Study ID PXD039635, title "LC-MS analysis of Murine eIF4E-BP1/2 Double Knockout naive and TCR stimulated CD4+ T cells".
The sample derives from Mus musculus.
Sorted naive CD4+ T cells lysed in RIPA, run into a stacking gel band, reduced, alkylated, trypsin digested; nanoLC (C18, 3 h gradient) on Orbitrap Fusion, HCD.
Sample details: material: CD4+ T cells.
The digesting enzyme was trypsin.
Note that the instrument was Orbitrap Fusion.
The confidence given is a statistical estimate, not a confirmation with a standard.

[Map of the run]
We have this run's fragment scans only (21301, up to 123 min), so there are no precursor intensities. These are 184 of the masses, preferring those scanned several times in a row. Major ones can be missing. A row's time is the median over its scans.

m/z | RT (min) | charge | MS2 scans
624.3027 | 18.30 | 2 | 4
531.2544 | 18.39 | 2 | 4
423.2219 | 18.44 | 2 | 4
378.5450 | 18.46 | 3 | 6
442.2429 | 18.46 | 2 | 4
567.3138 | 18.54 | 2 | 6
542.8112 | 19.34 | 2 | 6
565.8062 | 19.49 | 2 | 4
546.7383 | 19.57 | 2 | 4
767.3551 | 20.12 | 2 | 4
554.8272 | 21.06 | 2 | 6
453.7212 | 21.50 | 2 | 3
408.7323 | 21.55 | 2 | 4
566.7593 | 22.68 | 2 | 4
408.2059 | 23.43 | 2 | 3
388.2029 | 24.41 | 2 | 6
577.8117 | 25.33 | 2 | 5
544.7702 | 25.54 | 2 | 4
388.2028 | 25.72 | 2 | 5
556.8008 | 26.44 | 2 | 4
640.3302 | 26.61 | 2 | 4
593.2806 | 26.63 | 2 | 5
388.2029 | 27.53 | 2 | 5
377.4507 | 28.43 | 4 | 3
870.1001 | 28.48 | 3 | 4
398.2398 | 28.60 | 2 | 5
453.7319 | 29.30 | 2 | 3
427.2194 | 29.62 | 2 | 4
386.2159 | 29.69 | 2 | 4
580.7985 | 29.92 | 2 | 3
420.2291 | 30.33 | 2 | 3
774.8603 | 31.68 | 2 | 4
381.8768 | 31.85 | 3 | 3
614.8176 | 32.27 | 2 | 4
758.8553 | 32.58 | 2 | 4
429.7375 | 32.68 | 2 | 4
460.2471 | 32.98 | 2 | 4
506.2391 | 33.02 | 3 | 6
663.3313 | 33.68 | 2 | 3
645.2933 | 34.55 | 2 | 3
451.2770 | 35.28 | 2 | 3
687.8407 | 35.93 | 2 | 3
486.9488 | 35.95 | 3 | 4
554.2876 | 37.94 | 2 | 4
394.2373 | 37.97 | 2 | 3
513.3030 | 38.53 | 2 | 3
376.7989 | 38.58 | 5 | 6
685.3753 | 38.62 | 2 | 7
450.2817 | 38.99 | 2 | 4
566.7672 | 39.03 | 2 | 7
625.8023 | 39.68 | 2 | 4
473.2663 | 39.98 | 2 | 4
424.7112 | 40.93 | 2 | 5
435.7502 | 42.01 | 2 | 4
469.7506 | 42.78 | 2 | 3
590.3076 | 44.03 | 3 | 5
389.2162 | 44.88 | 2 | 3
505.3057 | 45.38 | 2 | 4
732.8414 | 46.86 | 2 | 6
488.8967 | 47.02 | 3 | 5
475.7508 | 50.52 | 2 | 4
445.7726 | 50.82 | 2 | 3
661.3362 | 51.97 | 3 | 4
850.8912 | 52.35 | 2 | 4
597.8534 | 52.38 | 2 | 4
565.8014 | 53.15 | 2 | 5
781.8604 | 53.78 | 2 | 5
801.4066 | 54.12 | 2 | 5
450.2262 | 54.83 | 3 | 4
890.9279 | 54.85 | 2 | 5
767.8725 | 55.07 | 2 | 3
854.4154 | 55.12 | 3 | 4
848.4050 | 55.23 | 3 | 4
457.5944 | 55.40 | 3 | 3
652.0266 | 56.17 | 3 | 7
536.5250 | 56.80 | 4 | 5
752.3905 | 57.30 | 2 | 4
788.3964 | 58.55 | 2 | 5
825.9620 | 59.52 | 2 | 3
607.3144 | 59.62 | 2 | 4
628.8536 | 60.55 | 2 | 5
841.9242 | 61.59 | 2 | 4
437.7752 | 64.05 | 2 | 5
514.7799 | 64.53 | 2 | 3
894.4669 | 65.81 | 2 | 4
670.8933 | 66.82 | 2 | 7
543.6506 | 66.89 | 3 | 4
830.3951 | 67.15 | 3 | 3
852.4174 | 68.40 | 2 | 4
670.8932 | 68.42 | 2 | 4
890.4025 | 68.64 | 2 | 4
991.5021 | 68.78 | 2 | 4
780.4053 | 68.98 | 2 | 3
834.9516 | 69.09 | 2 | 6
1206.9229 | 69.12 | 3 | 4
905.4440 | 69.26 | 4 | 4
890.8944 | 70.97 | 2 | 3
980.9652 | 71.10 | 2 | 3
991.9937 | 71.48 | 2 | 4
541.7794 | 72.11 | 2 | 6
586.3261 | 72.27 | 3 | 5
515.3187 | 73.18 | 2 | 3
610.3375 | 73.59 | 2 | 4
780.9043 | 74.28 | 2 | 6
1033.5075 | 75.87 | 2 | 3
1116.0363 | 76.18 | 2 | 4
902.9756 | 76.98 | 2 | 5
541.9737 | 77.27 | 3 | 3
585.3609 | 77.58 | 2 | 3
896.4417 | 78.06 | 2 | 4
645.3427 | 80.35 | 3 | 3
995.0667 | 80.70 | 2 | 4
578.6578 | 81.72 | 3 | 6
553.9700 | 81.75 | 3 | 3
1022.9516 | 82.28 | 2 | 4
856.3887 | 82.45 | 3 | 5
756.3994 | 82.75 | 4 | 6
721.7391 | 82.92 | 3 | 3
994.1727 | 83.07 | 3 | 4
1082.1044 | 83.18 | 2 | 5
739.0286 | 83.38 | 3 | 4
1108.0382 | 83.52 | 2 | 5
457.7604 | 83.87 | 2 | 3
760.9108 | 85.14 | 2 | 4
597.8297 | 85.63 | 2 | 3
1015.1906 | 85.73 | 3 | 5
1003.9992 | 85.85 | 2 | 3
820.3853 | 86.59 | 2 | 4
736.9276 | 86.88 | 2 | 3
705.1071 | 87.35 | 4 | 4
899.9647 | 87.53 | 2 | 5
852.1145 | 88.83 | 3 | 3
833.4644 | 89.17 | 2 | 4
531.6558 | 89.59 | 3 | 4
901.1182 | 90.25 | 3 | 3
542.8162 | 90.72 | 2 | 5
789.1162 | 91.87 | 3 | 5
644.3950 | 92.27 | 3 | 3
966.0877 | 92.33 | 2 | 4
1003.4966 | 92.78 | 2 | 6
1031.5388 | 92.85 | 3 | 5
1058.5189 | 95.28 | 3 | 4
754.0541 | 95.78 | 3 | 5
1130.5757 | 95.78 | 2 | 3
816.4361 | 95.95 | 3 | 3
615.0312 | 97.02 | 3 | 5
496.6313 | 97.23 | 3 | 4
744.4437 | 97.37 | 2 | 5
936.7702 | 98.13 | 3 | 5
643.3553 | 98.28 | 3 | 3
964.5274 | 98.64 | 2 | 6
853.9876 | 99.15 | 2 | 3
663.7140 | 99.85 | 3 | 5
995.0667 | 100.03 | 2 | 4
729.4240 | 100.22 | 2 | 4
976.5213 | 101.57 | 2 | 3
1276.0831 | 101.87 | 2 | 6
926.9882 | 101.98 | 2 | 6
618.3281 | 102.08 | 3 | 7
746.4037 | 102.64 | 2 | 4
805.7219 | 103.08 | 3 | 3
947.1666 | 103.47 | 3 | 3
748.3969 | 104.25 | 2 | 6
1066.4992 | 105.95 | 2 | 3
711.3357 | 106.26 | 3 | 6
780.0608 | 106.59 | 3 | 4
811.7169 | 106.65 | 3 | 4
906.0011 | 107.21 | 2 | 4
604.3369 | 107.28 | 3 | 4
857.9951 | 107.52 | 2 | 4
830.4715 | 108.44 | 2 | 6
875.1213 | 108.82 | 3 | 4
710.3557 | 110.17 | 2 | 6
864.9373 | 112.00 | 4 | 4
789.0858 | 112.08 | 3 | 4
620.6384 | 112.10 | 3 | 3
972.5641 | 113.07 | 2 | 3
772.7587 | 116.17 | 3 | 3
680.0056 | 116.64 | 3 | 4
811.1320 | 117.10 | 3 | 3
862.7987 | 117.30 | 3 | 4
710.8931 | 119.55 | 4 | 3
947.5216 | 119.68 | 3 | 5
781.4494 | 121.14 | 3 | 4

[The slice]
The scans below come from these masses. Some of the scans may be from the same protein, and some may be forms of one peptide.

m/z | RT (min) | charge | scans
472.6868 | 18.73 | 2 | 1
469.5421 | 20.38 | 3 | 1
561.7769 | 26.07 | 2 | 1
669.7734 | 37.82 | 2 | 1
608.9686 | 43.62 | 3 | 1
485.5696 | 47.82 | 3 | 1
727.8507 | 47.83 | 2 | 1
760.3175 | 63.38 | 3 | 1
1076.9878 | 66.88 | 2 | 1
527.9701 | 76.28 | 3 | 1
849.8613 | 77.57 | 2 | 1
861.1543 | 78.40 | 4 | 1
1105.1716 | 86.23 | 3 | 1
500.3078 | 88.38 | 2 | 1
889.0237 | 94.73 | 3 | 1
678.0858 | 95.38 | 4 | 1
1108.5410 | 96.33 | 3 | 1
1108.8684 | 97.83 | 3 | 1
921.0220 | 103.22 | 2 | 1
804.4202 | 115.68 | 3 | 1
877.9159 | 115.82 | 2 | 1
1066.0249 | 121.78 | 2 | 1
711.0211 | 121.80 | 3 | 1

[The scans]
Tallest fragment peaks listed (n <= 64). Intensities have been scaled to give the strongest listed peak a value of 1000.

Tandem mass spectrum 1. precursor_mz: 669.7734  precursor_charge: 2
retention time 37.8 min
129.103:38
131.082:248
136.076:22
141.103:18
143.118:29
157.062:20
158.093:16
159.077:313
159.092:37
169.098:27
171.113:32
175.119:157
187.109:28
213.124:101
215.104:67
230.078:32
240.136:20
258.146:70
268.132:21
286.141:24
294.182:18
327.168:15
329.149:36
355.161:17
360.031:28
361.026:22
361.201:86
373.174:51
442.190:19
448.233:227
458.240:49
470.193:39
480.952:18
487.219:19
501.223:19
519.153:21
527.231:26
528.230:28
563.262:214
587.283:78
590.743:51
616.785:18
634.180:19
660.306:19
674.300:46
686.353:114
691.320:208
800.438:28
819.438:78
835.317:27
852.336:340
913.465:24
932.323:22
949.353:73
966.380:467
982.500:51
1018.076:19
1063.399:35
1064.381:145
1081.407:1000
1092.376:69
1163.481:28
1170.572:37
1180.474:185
Rank 1: SAVDNC[+58.0055]QDSWR, 0.99
From: 6-phosphogluconate dehydrogenase, decarboxylating (Pgd, Q9DCD0)
Ions assigned: [(131.08, "a2"), (143.12, "AV-CO internal"), (158.09, "y1-NH3"), (159.08, "b2"), (159.09, "W immonium"), (171.11, "AV internal"), (175.12, "y1"), (187.11, "VD-CO internal"), (215.10, "VD internal"), (230.08, "DN internal"), (240.14, "b3-H2O"), (258.15, "b3"), (286.14, "AVD internal"), (329.15, "VDN internal"), (355.16, "b4-H2O"), (361.20, "y2"), (373.17, "b4"), (448.23, "y3"), (470.19, "b5-NH3"), (487.22, "b5"), (519.15, "DNC[+58.0055]Q internal"), (563.26, "y4"), (590.74, "y9++"), (674.30, "y5-NH3"), (691.32, "y5"), (835.32, "y6-NH3"), (852.34, "y6"), (949.35, "y7-NH3"), (966.38, "y7"), (1063.40, "y8-H2O"), (1064.38, "y8-NH3"), (1081.41, "y8"), (1180.47, "y9")]

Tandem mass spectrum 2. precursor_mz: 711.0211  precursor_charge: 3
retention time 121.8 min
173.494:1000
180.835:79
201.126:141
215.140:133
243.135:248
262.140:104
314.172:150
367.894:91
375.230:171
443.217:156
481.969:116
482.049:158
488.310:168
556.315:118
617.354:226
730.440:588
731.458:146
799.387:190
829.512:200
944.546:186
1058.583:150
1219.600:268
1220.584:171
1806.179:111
Rank 1: IEAELQDIC[+58.0055]NDVLELLDK, 0.99
From: 14-3-3 protein beta/alpha (Ywhab, Q9CQV8)
Ions assigned: [(215.14, "a2"), (243.14, "b2"), (262.14, "y2"), (314.17, "b3"), (375.23, "y3"), (443.22, "b4"), (488.31, "y4"), (617.35, "y5"), (730.44, "y6"), (799.39, "b7"), (829.51, "y7"), (944.55, "y8"), (1058.58, "y9"), (1219.60, "y10")]

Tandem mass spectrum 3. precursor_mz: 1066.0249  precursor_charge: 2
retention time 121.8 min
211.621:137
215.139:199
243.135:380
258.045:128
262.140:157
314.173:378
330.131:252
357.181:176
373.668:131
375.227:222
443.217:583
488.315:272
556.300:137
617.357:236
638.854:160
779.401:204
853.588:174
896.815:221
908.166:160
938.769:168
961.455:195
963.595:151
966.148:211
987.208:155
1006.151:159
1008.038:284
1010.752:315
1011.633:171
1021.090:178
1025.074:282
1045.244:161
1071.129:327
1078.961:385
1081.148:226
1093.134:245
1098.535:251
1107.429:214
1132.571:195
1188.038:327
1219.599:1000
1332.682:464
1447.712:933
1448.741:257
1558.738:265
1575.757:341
The same neutral mass as scan 2, in a different charge state and at about the same time. Recurring here: that scan's b2, b3, b4, y2, y3, y4, y5 and y10.
Rank 1: IEAELQDIC[+58.0055]NDVLELLDK, 0.99
From: 14-3-3 protein beta/alpha (Ywhab, Q9CQV8)
Ions assigned: [(215.14, "a2"), (243.14, "b2"), (262.14, "y2"), (314.17, "b3"), (330.13, "EAE internal"), (357.18, "LQD internal"), (375.23, "y3"), (443.22, "b4"), (488.32, "y4"), (556.30, "b5"), (617.36, "y5"), (1219.60, "y10"), (1332.68, "y11"), (1447.71, "y12"), (1558.74, "y13-NH3"), (1575.76, "y13")]

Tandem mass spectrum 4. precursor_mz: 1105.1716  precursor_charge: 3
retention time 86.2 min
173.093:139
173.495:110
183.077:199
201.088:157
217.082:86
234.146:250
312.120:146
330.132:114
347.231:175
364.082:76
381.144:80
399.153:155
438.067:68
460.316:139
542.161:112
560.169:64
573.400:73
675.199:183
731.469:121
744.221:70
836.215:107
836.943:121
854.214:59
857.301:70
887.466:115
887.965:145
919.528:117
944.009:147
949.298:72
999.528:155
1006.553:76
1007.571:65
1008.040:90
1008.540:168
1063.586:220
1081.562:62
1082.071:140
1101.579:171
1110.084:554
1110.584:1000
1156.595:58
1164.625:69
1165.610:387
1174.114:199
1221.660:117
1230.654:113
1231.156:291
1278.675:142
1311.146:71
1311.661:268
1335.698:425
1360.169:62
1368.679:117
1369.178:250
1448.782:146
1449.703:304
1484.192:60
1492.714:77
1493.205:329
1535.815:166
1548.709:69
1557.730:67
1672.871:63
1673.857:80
Rank 1: EAESC[+58.0055]DC[+58.0055]LQGFQLTHSLGGGTGSGMGTLLISK, 0.99
From: Tubulin beta-5 chain (Tubb5, P99024) (or a close relative)
Ions assigned: [(173.09, "a2"), (183.08, "b2-H2O"), (201.09, "b2"), (217.08, "ES internal"), (234.15, "y2"), (312.12, "b3-H2O"), (330.13, "b3"), (347.23, "y3"), (364.08, "SC[+58.0055]D internal"), (399.15, "b4-H2O"), (438.07, "C[+58.0055]DC[+58.0055] internal"), (460.32, "y4"), (560.17, "b5-H2O"), (573.40, "y5"), (675.20, "b6-H2O"), (731.47, "y7"), (836.22, "b7-H2O"), (836.94, "y18++"), (854.21, "b7"), (887.47, "y19++"), (887.97, "y19++ M+1"), (919.53, "y9"), (944.01, "y20++"), (949.30, "b8-H2O"), (999.53, "y21-NH3++"), (1006.55, "y10"), (1008.04, "y21++"), (1008.54, "y21++ M+1"), (1063.59, "y11"), (1081.56, "y22++"), (1082.07, "y22++ M+1"), (1101.58, "y23-NH3++"), (1110.08, "y23++"), (1110.58, "y23++ M+1"), (1164.63, "y12"), (1165.61, "y24-NH3++"), (1174.11, "y24++"), (1221.66, "y13"), (1230.65, "y25++"), (1231.16, "y25++ M+1"), (1278.68, "y14"), (1311.15, "y26++"), (1335.70, "y15"), (1360.17, "y27-NH3++"), (1368.68, "y27++"), (1369.18, "y27++ M+1"), (1448.78, "y16"), (1484.19, "y29-NH3++"), (1492.71, "y29++"), (1535.82, "y17"), (1548.71, "y30-NH3++"), (1672.87, "y18")]

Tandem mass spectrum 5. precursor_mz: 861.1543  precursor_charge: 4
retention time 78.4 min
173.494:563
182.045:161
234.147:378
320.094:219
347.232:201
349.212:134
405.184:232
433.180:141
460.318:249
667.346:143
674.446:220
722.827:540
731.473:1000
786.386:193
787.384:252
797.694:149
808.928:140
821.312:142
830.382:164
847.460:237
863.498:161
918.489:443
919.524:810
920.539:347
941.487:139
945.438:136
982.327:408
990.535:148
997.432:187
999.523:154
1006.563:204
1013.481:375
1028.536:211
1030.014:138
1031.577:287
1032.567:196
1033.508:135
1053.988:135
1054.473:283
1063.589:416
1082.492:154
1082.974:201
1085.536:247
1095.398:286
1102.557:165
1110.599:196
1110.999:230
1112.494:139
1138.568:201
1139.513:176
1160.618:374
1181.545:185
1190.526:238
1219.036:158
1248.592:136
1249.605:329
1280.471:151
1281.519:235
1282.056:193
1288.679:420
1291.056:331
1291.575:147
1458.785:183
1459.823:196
Relative to scan 4, this peptide measures about 128.10 Da heavier. The peaks in common include scan 4's y2, y3, y4, y7, y9, y10 and y11. Moved by the same mass: scan 4's b7 to 982.33 (b8 here).
Rank 1: KEAESC[+58.0055]DC[+58.0055]LQGFQLTHSLGGGTGSGMGTLLISK, 0.90
From: Tubulin beta-5 chain (Tubb5, P99024) (or a close relative)
Ions assigned: [(234.15, "y2"), (347.23, "y3"), (460.32, "y4"), (674.45, "y6"), (731.47, "y7"), (821.31, "b7"), (919.52, "y9"), (982.33, "b8"), (997.43, "b17++"), (999.52, "y21-NH3++"), (1006.56, "y10"), (1053.99, "b18++"), (1063.59, "y11"), (1082.49, "b19++"), (1095.40, "b9"), (1111.00, "b20++"), (1139.51, "b21++"), (1280.47, "b11"), (1282.06, "b25-NH3++")]

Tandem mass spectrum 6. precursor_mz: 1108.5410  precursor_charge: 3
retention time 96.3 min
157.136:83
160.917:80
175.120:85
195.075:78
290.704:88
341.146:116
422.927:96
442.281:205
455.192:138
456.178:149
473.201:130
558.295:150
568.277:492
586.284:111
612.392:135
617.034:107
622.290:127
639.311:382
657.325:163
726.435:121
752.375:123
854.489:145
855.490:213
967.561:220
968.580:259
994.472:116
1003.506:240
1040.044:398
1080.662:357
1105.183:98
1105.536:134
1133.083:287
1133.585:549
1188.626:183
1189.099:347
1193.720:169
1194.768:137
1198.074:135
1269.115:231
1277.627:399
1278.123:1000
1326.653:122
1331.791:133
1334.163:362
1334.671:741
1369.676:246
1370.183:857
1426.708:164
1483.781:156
Rank 1: ETGANLAIC[+58.0055]QWGFDDEANHLLLQNGLPAVR, 0.90
From: T-complex protein 1 subunit epsilon (Cct5, P80316)
Ions assigned: [(175.12, "y1"), (341.15, "b4-H2O"), (442.28, "y4"), (455.19, "b5-H2O"), (456.18, "b5-NH3"), (473.20, "b5"), (558.30, "a6"), (568.28, "b6-H2O"), (586.28, "b6"), (612.39, "y6"), (639.31, "b7-H2O"), (657.33, "b7"), (726.44, "y7"), (854.49, "y8"), (967.56, "y9"), (1040.04, "y19++"), (1080.66, "y10"), (1133.08, "y20++"), (1133.59, "y20++ M+1"), (1269.12, "y22-NH3++"), (1277.63, "y22++"), (1278.12, "y22++ M+1"), (1334.16, "y23++"), (1334.67, "y23++ M+1"), (1369.68, "y24++")]

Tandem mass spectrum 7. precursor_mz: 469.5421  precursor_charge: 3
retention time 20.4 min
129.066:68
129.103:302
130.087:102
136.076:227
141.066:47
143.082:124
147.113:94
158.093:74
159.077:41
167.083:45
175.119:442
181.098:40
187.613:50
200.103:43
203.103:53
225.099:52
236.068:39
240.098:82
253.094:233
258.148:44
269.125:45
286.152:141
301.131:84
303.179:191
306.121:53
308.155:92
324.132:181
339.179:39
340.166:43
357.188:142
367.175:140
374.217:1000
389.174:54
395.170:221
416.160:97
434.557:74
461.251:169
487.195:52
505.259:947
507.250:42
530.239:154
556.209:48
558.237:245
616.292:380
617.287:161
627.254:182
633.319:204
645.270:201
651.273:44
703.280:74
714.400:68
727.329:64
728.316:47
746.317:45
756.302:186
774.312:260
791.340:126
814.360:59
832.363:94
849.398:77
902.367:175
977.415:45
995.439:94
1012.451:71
Rank 1: AADHYSEQMAQR, 0.99
From: Guanylate-binding protein 9 (Gbp9, Q8BTS3) (or a close relative)
Ions assigned: [(136.08, "Y immonium"), (143.08, "b2"), (158.09, "y1-NH3"), (175.12, "y1"), (187.61, "y3++"), (200.10, "AQ internal"), (225.10, "DH-CO internal"), (240.10, "b3-H2O"), (253.09, "DH internal"), (286.15, "y2-NH3"), (301.13, "HY internal"), (303.18, "y2"), (324.13, "ADH internal"), (357.19, "y3-NH3"), (367.18, "a4"), (374.22, "y3"), (395.17, "b4"), (416.16, "DHY internal"), (487.20, "ADHY internal"), (505.26, "y4"), (530.24, "a5"), (558.24, "b5"), (616.29, "y5-NH3"), (627.25, "b6-H2O"), (633.32, "y5"), (645.27, "b6"), (746.32, "a7"), (756.30, "b7-H2O"), (774.31, "b7"), (832.36, "y7-NH3"), (849.40, "y7"), (902.37, "b8"), (995.44, "y8-NH3"), (1012.45, "y8")]

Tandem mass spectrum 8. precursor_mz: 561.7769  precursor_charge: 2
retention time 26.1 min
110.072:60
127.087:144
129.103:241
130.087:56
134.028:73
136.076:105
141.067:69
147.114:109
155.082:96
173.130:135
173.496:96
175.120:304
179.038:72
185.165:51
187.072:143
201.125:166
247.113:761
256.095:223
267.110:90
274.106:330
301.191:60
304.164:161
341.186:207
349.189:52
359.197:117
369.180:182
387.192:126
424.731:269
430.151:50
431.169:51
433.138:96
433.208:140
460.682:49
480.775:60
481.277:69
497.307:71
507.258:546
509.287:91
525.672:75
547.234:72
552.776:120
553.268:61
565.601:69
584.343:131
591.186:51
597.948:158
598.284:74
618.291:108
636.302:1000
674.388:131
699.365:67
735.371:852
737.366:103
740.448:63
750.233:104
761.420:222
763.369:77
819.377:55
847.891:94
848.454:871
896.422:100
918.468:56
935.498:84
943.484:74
Rank 1: C[+58.0055]LSSLKEER, 0.98
From: 6-phosphogluconate dehydrogenase, decarboxylating (Pgd, Q9DCD0)
Ions assigned: [(134.03, "a1"), (175.12, "y1"), (247.11, "a2"), (304.16, "y2"), (424.73, "y7++"), (433.21, "y3"), (481.28, "y8++"), (552.78, "parent-H2O++"), (553.27, "parent-NH3++"), (674.39, "y5"), (761.42, "y6"), (848.45, "y7")]
Another precursor seems to contribute: ADSLVEGTSSR (2+, m/z 561.28): b2 187.07, b3 274.11, b4 387.19, y5 507.26, y6 636.30, y7 735.37

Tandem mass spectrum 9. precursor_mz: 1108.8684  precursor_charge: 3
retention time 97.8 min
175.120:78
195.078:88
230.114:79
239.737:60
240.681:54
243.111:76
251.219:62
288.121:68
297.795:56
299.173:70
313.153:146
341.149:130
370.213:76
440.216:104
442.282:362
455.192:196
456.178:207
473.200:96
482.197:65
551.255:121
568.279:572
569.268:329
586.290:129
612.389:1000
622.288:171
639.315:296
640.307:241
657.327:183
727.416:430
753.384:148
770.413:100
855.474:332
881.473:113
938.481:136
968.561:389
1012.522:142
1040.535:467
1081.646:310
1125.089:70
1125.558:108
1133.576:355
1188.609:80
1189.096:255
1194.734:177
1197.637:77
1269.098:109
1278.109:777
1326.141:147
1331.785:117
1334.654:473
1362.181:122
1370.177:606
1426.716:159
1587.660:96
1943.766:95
Relative to scan 6, this peptide measures about 0.98 Da heavier. The peaks in common include scan 6's b5, b6, b7, y1, y4 and y6. Moved by the same mass, divided by the ion's charge: scan 6's y7 to 727.42, y8 to 855.47, y9 to 968.56, y10 to 1081.65, y19++ to 1040.54.
Rank 1: ETGANLAIC[+58.0055]QWGFDDEANHLLLQN[+0.9840]GLPAVR, 0.99
From: T-complex protein 1 subunit epsilon (Cct5, P80316)
Ions assigned: [(175.12, "y1"), (230.11, "TGA internal"), (243.11, "GAN internal"), (288.12, "b3"), (299.17, "ANL internal"), (341.15, "b4-H2O"), (370.21, "ANLA internal"), (442.28, "y4"), (455.19, "b5-H2O"), (456.18, "b5-NH3"), (473.20, "b5"), (568.28, "b6-H2O"), (569.27, "b6-NH3"), (586.29, "b6"), (612.39, "y6"), (639.32, "b7-H2O"), (657.33, "b7"), (727.42, "y7"), (753.38, "b8-NH3"), (770.41, "b8"), (855.47, "y8"), (938.48, "y17++"), (968.56, "y9"), (1040.54, "y19++"), (1081.65, "y10"), (1133.58, "y20++"), (1188.61, "y21-H2O++"), (1189.10, "y21-NH3++"), (1194.73, "y11"), (1269.10, "y22-H2O++"), (1278.11, "y22++"), (1326.14, "y23-NH3++"), (1331.79, "y12"), (1334.65, "y23++"), (1370.18, "y24++"), (1426.72, "y25++")]

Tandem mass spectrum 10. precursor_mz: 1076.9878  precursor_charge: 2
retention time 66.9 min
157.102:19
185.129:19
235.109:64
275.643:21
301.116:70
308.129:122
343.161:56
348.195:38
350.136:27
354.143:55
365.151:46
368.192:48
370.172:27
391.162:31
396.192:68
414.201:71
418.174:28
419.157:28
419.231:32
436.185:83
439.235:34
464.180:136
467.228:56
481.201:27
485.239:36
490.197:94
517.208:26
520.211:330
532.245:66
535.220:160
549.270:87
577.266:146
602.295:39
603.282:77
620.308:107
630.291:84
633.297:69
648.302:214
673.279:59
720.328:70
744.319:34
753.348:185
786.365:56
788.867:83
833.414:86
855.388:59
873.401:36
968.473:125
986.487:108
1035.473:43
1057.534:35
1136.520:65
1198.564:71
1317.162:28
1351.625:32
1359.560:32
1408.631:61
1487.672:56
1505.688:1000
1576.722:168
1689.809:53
Rank 1: GGDYALAPGSQTSDLSLPDC[+58.0055]K, 0.98
From: H-2 class I histocompatibility antigen, K-B alpha chain (H2-K1, P01901)
Ions assigned: [(185.13, "AL internal"), (235.11, "YA internal"), (308.13, "y2"), (348.20, "YAL internal"), (350.14, "DYA internal"), (370.17, "PGSQ internal"), (419.23, "YALA internal"), (436.19, "a5"), (464.18, "b5"), (520.21, "y4"), (549.27, "a6"), (577.27, "b6"), (620.31, "a7"), (630.29, "b7-H2O"), (633.30, "y5"), (648.30, "b7"), (720.33, "y6"), (753.35, "y14++"), (788.87, "y15++"), (833.41, "y7"), (1035.47, "y9"), (1136.52, "y10"), (1351.63, "y12"), (1408.63, "y13"), (1487.67, "y14-H2O"), (1505.69, "y14"), (1576.72, "y15"), (1689.81, "y16")]

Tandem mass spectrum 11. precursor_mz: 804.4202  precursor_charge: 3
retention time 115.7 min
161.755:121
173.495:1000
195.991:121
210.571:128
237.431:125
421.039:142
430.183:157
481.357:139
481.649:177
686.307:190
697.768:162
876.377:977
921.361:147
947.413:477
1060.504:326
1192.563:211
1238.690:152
Rank 1: ADTNLGNILLNVLIAPNMPC[+58.0055]TR, 0.60
From: Nuclear pore complex protein Nup50 (Nup50, Q9JIH2), if the peptide is right
Ions assigned: [(430.18, "y7-NH3++"), (686.31, "b7"), (876.38, "y7"), (947.41, "y8"), (1060.50, "y9"), (1238.69, "b12")]

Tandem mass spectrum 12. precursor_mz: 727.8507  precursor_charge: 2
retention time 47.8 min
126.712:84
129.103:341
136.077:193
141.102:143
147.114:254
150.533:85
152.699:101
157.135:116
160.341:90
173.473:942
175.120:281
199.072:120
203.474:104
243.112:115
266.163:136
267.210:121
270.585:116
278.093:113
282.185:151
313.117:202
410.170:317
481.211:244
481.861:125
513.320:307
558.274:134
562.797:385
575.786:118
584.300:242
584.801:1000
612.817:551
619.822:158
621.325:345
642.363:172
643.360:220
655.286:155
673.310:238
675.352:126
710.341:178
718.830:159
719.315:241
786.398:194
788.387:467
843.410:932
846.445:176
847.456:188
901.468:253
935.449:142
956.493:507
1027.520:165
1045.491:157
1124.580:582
Rank 1: ESNPALGIDC[+58.0055]LHK, 0.99
From: T-complex protein 1 subunit epsilon (Cct5, P80316)
Ions assigned: [(129.10, "y1-H2O"), (147.11, "y1"), (199.07, "b2-H2O"), (266.16, "y2-H2O"), (282.19, "PAL internal"), (313.12, "b3-H2O"), (410.17, "b4-H2O"), (481.21, "b5-H2O"), (558.27, "y4"), (562.80, "y10++"), (619.82, "y11++"), (655.29, "y5-H2O"), (673.31, "y5"), (786.40, "y6"), (843.41, "y7"), (956.49, "y8"), (1027.52, "y9"), (1124.58, "y10")]

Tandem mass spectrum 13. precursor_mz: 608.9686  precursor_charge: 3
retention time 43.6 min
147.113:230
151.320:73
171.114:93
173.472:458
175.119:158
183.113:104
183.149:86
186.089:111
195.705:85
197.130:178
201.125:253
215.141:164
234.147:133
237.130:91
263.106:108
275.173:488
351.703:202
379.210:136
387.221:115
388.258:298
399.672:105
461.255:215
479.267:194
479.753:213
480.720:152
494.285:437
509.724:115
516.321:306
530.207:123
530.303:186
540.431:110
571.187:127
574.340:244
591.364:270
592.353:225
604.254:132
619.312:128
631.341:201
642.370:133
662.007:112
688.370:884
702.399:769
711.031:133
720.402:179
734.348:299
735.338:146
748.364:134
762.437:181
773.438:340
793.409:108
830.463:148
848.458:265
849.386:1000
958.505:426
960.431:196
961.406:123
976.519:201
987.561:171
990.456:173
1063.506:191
Rank 1: EIVHIQAGQC[+58.0055]GN[+0.9840]QIGAK, 0.55; or EIVHLQAGQC[+58.0055]GN[+0.9840]QIGAK, 0.40
The I/L forms fit the peaks equally well.
From: Tubulin beta-5 chain (Tubb5, P99024) (or a close relative)
Ions assigned, taking the likeliest candidate: [(147.11, "y1"), (171.11, "IG internal"), (186.09, "GQ internal"), (201.13, "y2-NH3"), (215.14, "a2"), (275.17, "y3"), (351.70, "b6-H2O++"), (379.21, "HIQ internal"), (387.22, "b7-H2O++"), (388.26, "y4"), (461.26, "b4-H2O"), (479.27, "b4"), (479.75, "b9-H2O++"), (480.72, "y9-NH3++"), (516.32, "y5"), (574.34, "b5-H2O"), (592.35, "b5"), (631.34, "y6"), (688.37, "y7"), (702.40, "b6-H2O"), (720.40, "b6"), (773.44, "b7-H2O"), (830.46, "b8-H2O"), (848.46, "b8"), (849.39, "y8"), (958.51, "b9-H2O"), (960.43, "y9-NH3"), (976.52, "b9")]

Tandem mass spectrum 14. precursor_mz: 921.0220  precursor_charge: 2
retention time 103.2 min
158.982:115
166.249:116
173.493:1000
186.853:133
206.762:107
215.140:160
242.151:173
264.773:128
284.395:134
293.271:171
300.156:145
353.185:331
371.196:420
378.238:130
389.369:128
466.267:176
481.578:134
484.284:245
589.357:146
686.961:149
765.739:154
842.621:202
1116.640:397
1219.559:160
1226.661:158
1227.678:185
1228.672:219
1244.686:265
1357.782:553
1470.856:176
Rank 1: EIGAILQNAGTAILELSK, 0.90
From: Mediator of RNA polymerase II transcription subunit 11 (Med11, Q9D8C6)
Ions assigned: [(215.14, "a2"), (242.15, "LQ internal"), (300.16, "b3"), (353.19, "b4-H2O"), (371.20, "b4"), (466.27, "b5-H2O"), (484.28, "b5"), (589.36, "y5"), (1116.64, "y11"), (1226.66, "y12-H2O"), (1227.68, "y12-NH3"), (1228.67, "y12-NH3 M+1"), (1244.69, "y12"), (1357.78, "y13"), (1470.86, "y14")]

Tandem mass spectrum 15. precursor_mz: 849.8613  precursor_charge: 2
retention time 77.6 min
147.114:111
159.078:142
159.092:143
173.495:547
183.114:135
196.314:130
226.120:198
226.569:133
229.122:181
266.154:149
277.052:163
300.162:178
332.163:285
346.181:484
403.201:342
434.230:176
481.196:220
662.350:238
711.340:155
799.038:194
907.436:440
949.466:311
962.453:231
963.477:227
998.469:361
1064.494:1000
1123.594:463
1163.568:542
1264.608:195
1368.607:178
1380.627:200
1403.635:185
Rank 1: SAC[+58.0055]DTVDTWLDDTAK, 0.99
From: Cytoplasmic dynein 1 heavy chain 1 (Dync1h1, Q9JHU4)
Ions assigned: [(147.11, "y1"), (159.08, "b2"), (159.09, "W immonium"), (434.23, "y4"), (662.35, "y6"), (949.47, "y8"), (1064.49, "y9"), (1163.57, "y10"), (1264.61, "y11")]

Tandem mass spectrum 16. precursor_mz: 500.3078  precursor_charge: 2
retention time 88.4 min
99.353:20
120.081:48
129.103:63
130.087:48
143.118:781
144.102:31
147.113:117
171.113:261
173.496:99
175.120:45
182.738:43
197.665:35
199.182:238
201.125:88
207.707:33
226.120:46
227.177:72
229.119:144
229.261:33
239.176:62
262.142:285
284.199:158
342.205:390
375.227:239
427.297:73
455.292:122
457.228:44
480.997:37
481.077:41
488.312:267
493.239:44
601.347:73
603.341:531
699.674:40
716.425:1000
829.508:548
Rank 1: GLILDLLDK, 0.99
From: Mitogen-activated protein kinase kinase kinase kinase 1 (Map4k1, P70218)
Ions assigned: [(129.10, "y1-H2O"), (130.09, "y1-NH3"), (143.12, "a2"), (147.11, "y1"), (171.11, "b2"), (199.18, "LI-CO internal"), (201.13, "LD-CO internal"), (227.18, "LI internal"), (229.12, "LD internal"), (262.14, "y2"), (284.20, "b3"), (342.21, "ILD internal"), (375.23, "y3"), (455.29, "LILD internal"), (488.31, "y4"), (603.34, "y5"), (716.43, "y6"), (829.51, "y7")]

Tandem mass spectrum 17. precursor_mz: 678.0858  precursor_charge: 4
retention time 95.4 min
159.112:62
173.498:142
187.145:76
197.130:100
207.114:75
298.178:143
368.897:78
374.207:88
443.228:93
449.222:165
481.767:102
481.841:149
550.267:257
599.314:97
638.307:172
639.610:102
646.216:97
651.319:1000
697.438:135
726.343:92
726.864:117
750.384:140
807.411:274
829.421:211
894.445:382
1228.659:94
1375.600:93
Rank 1: LTTPTYGDLNHLVSATMSGVTTC[+58.0055]LR, 0.90
From: Tubulin beta-5 chain (Tubb5, P99024) (or a close relative)
Ions assigned: [(187.15, "a2"), (197.13, "b2-H2O"), (298.18, "b3-H2O"), (449.22, "y3"), (550.27, "y4"), (651.32, "y5"), (750.38, "y6"), (807.41, "y7"), (894.45, "y8")]

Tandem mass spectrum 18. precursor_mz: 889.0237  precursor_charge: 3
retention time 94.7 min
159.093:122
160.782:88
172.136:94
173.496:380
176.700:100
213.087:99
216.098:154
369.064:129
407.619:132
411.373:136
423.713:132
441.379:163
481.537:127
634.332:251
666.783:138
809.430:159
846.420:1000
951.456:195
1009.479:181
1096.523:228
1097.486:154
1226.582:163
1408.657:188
Rank 1: DGSDYEGWC[+58.0055]WPGSASYPDFTNPR, 0.60
From: Neutral alpha-glucosidase AB (Ganab, Q8BHN3), if the peptide is right
Ions assigned: [(159.09, "W immonium"), (213.09, "PD internal"), (216.10, "TN internal"), (423.71, "y7++"), (634.33, "y5"), (846.42, "y7"), (1009.48, "y8"), (1096.52, "y9"), (1408.66, "y13")]

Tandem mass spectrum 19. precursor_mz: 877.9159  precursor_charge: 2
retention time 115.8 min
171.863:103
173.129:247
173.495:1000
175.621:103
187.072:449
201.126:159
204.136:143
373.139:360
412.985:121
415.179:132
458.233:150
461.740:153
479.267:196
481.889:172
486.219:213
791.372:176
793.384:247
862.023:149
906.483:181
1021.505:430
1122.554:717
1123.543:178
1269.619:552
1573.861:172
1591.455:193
Rank 1: DAADLFTDLENAFQGK, 0.99
From: Gamma-tubulin complex component 3 (Tubgcp3, P58854)
Ions assigned: [(187.07, "b2"), (204.14, "y2"), (373.14, "b4"), (479.27, "y4"), (486.22, "b5"), (793.38, "y7"), (906.48, "y8"), (1021.51, "y9"), (1122.55, "y10"), (1269.62, "y11")]

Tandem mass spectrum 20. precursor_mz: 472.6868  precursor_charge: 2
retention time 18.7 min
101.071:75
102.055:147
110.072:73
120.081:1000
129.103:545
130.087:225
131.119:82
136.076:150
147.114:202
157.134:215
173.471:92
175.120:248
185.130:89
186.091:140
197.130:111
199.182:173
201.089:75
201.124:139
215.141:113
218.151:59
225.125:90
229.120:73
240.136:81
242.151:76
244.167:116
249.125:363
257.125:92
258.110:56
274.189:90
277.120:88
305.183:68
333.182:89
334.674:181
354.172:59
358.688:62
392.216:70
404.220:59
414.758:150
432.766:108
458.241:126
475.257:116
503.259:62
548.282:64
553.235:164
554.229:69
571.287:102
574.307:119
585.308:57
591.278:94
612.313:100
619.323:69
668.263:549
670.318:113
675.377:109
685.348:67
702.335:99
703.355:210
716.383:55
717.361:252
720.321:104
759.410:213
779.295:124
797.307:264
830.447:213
Rank 1: FEDC[+58.0055]SSAK, 0.99
From: ATP-dependent RNA helicase DHX15 (Dhx15, O35286)
Ions assigned: [(102.06, "E immonium"), (120.08, "F immonium"), (129.10, "y1-H2O"), (130.09, "y1-NH3"), (147.11, "y1"), (201.12, "y2-NH3"), (218.15, "y2"), (249.13, "a2"), (277.12, "b2"), (305.18, "y3"), (392.22, "y4"), (553.24, "y5"), (668.26, "y6"), (779.30, "y7-H2O"), (797.31, "y7")]

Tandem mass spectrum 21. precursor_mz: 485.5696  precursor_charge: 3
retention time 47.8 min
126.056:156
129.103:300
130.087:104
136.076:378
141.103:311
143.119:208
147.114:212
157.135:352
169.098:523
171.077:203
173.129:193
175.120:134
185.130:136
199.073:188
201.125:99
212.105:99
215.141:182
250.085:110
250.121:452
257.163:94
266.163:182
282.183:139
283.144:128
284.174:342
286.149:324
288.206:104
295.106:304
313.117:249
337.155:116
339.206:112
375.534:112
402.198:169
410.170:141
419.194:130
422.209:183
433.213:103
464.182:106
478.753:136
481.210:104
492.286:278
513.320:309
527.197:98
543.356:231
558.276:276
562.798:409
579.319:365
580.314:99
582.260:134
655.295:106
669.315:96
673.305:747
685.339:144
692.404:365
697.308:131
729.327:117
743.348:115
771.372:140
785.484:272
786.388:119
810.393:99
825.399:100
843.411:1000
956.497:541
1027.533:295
Same neutral mass as scan 12, in a different charge state and at about the same time. Recurring here: that scan's y1, y4, y5, y6, y7, y8, y9 and y10++.
Rank 1: ESNPALGIDC[+58.0055]LHK, 0.99
From: T-complex protein 1 subunit epsilon (Cct5, P80316)
Ions assigned: [(129.10, "y1-H2O"), (130.09, "y1-NH3"), (147.11, "y1"), (199.07, "b2-H2O"), (266.16, "y2-H2O"), (282.18, "PAL internal"), (283.14, "NPA internal"), (284.17, "y2"), (313.12, "b3-H2O"), (337.16, "y5++"), (339.21, "PALG internal"), (375.53, "y10+++"), (410.17, "b4-H2O"), (422.21, "y7++"), (478.75, "y8++"), (481.21, "b5-H2O"), (527.20, "DC[+58.0055]LH internal"), (558.28, "y4"), (562.80, "y10++"), (655.30, "y5-H2O"), (673.31, "y5"), (786.39, "y6"), (825.40, "y7-H2O"), (843.41, "y7"), (956.50, "y8"), (1027.53, "y9")]

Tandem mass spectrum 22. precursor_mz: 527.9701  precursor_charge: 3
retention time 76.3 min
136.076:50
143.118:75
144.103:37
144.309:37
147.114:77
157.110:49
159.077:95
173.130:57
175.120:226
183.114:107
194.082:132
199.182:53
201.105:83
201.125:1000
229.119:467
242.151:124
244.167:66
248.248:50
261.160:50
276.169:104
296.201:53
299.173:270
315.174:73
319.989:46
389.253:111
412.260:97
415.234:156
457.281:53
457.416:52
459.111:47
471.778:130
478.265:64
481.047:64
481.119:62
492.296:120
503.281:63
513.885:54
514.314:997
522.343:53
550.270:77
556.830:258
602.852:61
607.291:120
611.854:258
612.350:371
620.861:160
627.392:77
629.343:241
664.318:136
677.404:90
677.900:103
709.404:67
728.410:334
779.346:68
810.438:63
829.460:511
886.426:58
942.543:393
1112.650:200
Rank 1: DLIQGLLTVDPNKR, 0.99
From: Ribosomal protein S6 kinase alpha-5 (Rps6ka5, Q8C050)
Ions assigned: [(157.11, "y1-H2O"), (175.12, "y1"), (201.13, "a2"), (229.12, "b2"), (242.15, "IQ internal"), (299.17, "IQG internal"), (315.17, "y5++"), (412.26, "LIQG internal"), (415.23, "y7++"), (471.78, "y8++"), (514.31, "y4"), (556.83, "y10++"), (611.85, "y11-H2O++"), (612.35, "y11-NH3++"), (620.86, "y11++"), (629.34, "y5"), (677.40, "y12++"), (677.90, "y12++ M+1"), (728.41, "y6"), (829.46, "y7"), (942.54, "y8"), (1112.65, "y10")]

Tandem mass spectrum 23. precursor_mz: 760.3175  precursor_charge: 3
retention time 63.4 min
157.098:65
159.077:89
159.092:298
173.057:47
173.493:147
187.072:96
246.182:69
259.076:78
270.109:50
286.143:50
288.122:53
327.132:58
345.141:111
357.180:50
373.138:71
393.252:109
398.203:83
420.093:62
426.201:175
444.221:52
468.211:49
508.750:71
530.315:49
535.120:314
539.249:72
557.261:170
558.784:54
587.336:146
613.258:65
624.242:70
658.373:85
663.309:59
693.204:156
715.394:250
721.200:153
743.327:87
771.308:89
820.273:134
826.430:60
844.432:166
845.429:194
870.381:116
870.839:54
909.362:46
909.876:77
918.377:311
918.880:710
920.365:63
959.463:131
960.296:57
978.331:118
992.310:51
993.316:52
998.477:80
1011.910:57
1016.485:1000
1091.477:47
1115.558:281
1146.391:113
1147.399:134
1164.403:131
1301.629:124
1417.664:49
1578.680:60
Rank 1: VGTGEPC[+58.0055]C[+58.0055]DWVGDEGAGHFVK, 0.99
From: 6-phosphogluconate dehydrogenase, decarboxylating (Pgd, Q9DCD0)
Ions assigned: [(157.10, "b2"), (159.08, "GT internal"), (159.09, "W immonium"), (173.06, "GD internal"), (187.07, "GE internal"), (246.18, "y2"), (259.08, "PC[+58.0055] internal"), (270.11, "TGE-H2O internal"), (288.12, "TGE internal"), (345.14, "GTGE internal"), (373.14, "DEGA internal"), (393.25, "y3"), (420.09, "PC[+58.0055]C[+58.0055] internal"), (426.20, "b5-H2O"), (508.75, "y10++"), (530.32, "y4"), (535.12, "PC[+58.0055]C[+58.0055]D internal"), (587.34, "y5"), (658.37, "y6"), (715.39, "y7"), (721.20, "PC[+58.0055]C[+58.0055]DW internal"), (820.27, "PC[+58.0055]C[+58.0055]DWV internal"), (826.43, "y8-H2O"), (844.43, "y8"), (909.36, "y16-H2O++"), (909.88, "y16-NH3++"), (918.38, "y16++"), (959.46, "y9"), (960.30, "b9-H2O"), (978.33, "b9"), (998.48, "y10-H2O"), (1016.49, "y10"), (1115.56, "y11"), (1146.39, "b10-H2O"), (1147.40, "b10-H2O M+1"), (1164.40, "b10"), (1301.63, "y12")]

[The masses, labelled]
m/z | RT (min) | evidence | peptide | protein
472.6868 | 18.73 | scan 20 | FEDC[+58.0055]SSAK | Dhx15
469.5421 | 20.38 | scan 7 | AADHYSEQMAQR | Gbp9 (or a close relative)
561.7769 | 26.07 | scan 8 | C[+58.0055]LSSLKEER | Pgd
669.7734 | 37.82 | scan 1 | SAVDNC[+58.0055]QDSWR | Pgd
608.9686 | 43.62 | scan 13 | EIVHIQAGQC[+58.0055]GN[+0.9840]QIGAK (I or L uncertain) | Tubb5 (or a close relative)
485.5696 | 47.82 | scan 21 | ESNPALGIDC[+58.0055]LHK | Cct5
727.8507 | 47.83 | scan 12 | ESNPALGIDC[+58.0055]LHK | Cct5
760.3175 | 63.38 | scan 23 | VGTGEPC[+58.0055]C[+58.0055]DWVGDEGAGHFVK | Pgd
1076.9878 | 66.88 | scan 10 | GGDYALAPGSQTSDLSLPDC[+58.0055]K | H2-K1
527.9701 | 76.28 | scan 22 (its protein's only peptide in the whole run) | DLIQGLLTVDPNKR | Rps6ka5 (rests on one peptide)
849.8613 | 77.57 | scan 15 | SAC[+58.0055]DTVDTWLDDTAK | Dync1h1
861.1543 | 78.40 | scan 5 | KEAESC[+58.0055]DC[+58.0055]LQGFQLTHSLGGGTGSGMGTLLISK | Tubb5 (or a close relative)
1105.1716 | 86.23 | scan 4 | EAESC[+58.0055]DC[+58.0055]LQGFQLTHSLGGGTGSGMGTLLISK | Tubb5 (or a close relative)
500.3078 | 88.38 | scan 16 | GLILDLLDK | Map4k1
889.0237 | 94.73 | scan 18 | DGSDYEGWC[+58.0055]WPGSASYPDFTNPR (uncertain) | Ganab, if the peptide is right
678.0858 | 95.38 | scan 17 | LTTPTYGDLNHLVSATMSGVTTC[+58.0055]LR | Tubb5 (or a close relative)
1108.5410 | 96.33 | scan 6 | ETGANLAIC[+58.0055]QWGFDDEANHLLLQNGLPAVR | Cct5
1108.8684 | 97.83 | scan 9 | ETGANLAIC[+58.0055]QWGFDDEANHLLLQN[+0.9840]GLPAVR | Cct5
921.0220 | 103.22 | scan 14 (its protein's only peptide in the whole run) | EIGAILQNAGTAILELSK | Med11 (rests on one peptide)
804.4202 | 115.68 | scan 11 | ADTNLGNILLNVLIAPNMPC[+58.0055]TR (uncertain) | Nup50, if the peptide is right
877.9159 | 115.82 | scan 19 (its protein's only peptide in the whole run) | DAADLFTDLENAFQGK | Tubgcp3 (rests on one peptide)
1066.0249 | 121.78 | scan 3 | IEAELQDIC[+58.0055]NDVLELLDK | Ywhab
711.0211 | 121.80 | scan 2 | IEAELQDIC[+58.0055]NDVLELLDK | Ywhab

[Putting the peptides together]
- Scans 1, 8 and 23: 3 peptides of 6-phosphogluconate dehydrogenase, decarboxylating (Pgd, Q9DCD0). These scans cover residues 164-184, 289-297 and 397-407 of its 483 residues.
- Scans 4, 5, 13 and 17: 4 peptides of Tubulin beta-5 chain (Tubb5, P99024). These scans cover residues 3-19, 122-154 and 217-241 of its 444 residues. Each could also come from a close relative.
- Scans 6, 9, 12 and 21: 2 peptides of T-complex protein 1 subunit epsilon (Cct5, P80316). These scans cover residues 294-323 and 484-496 of its 541 residues.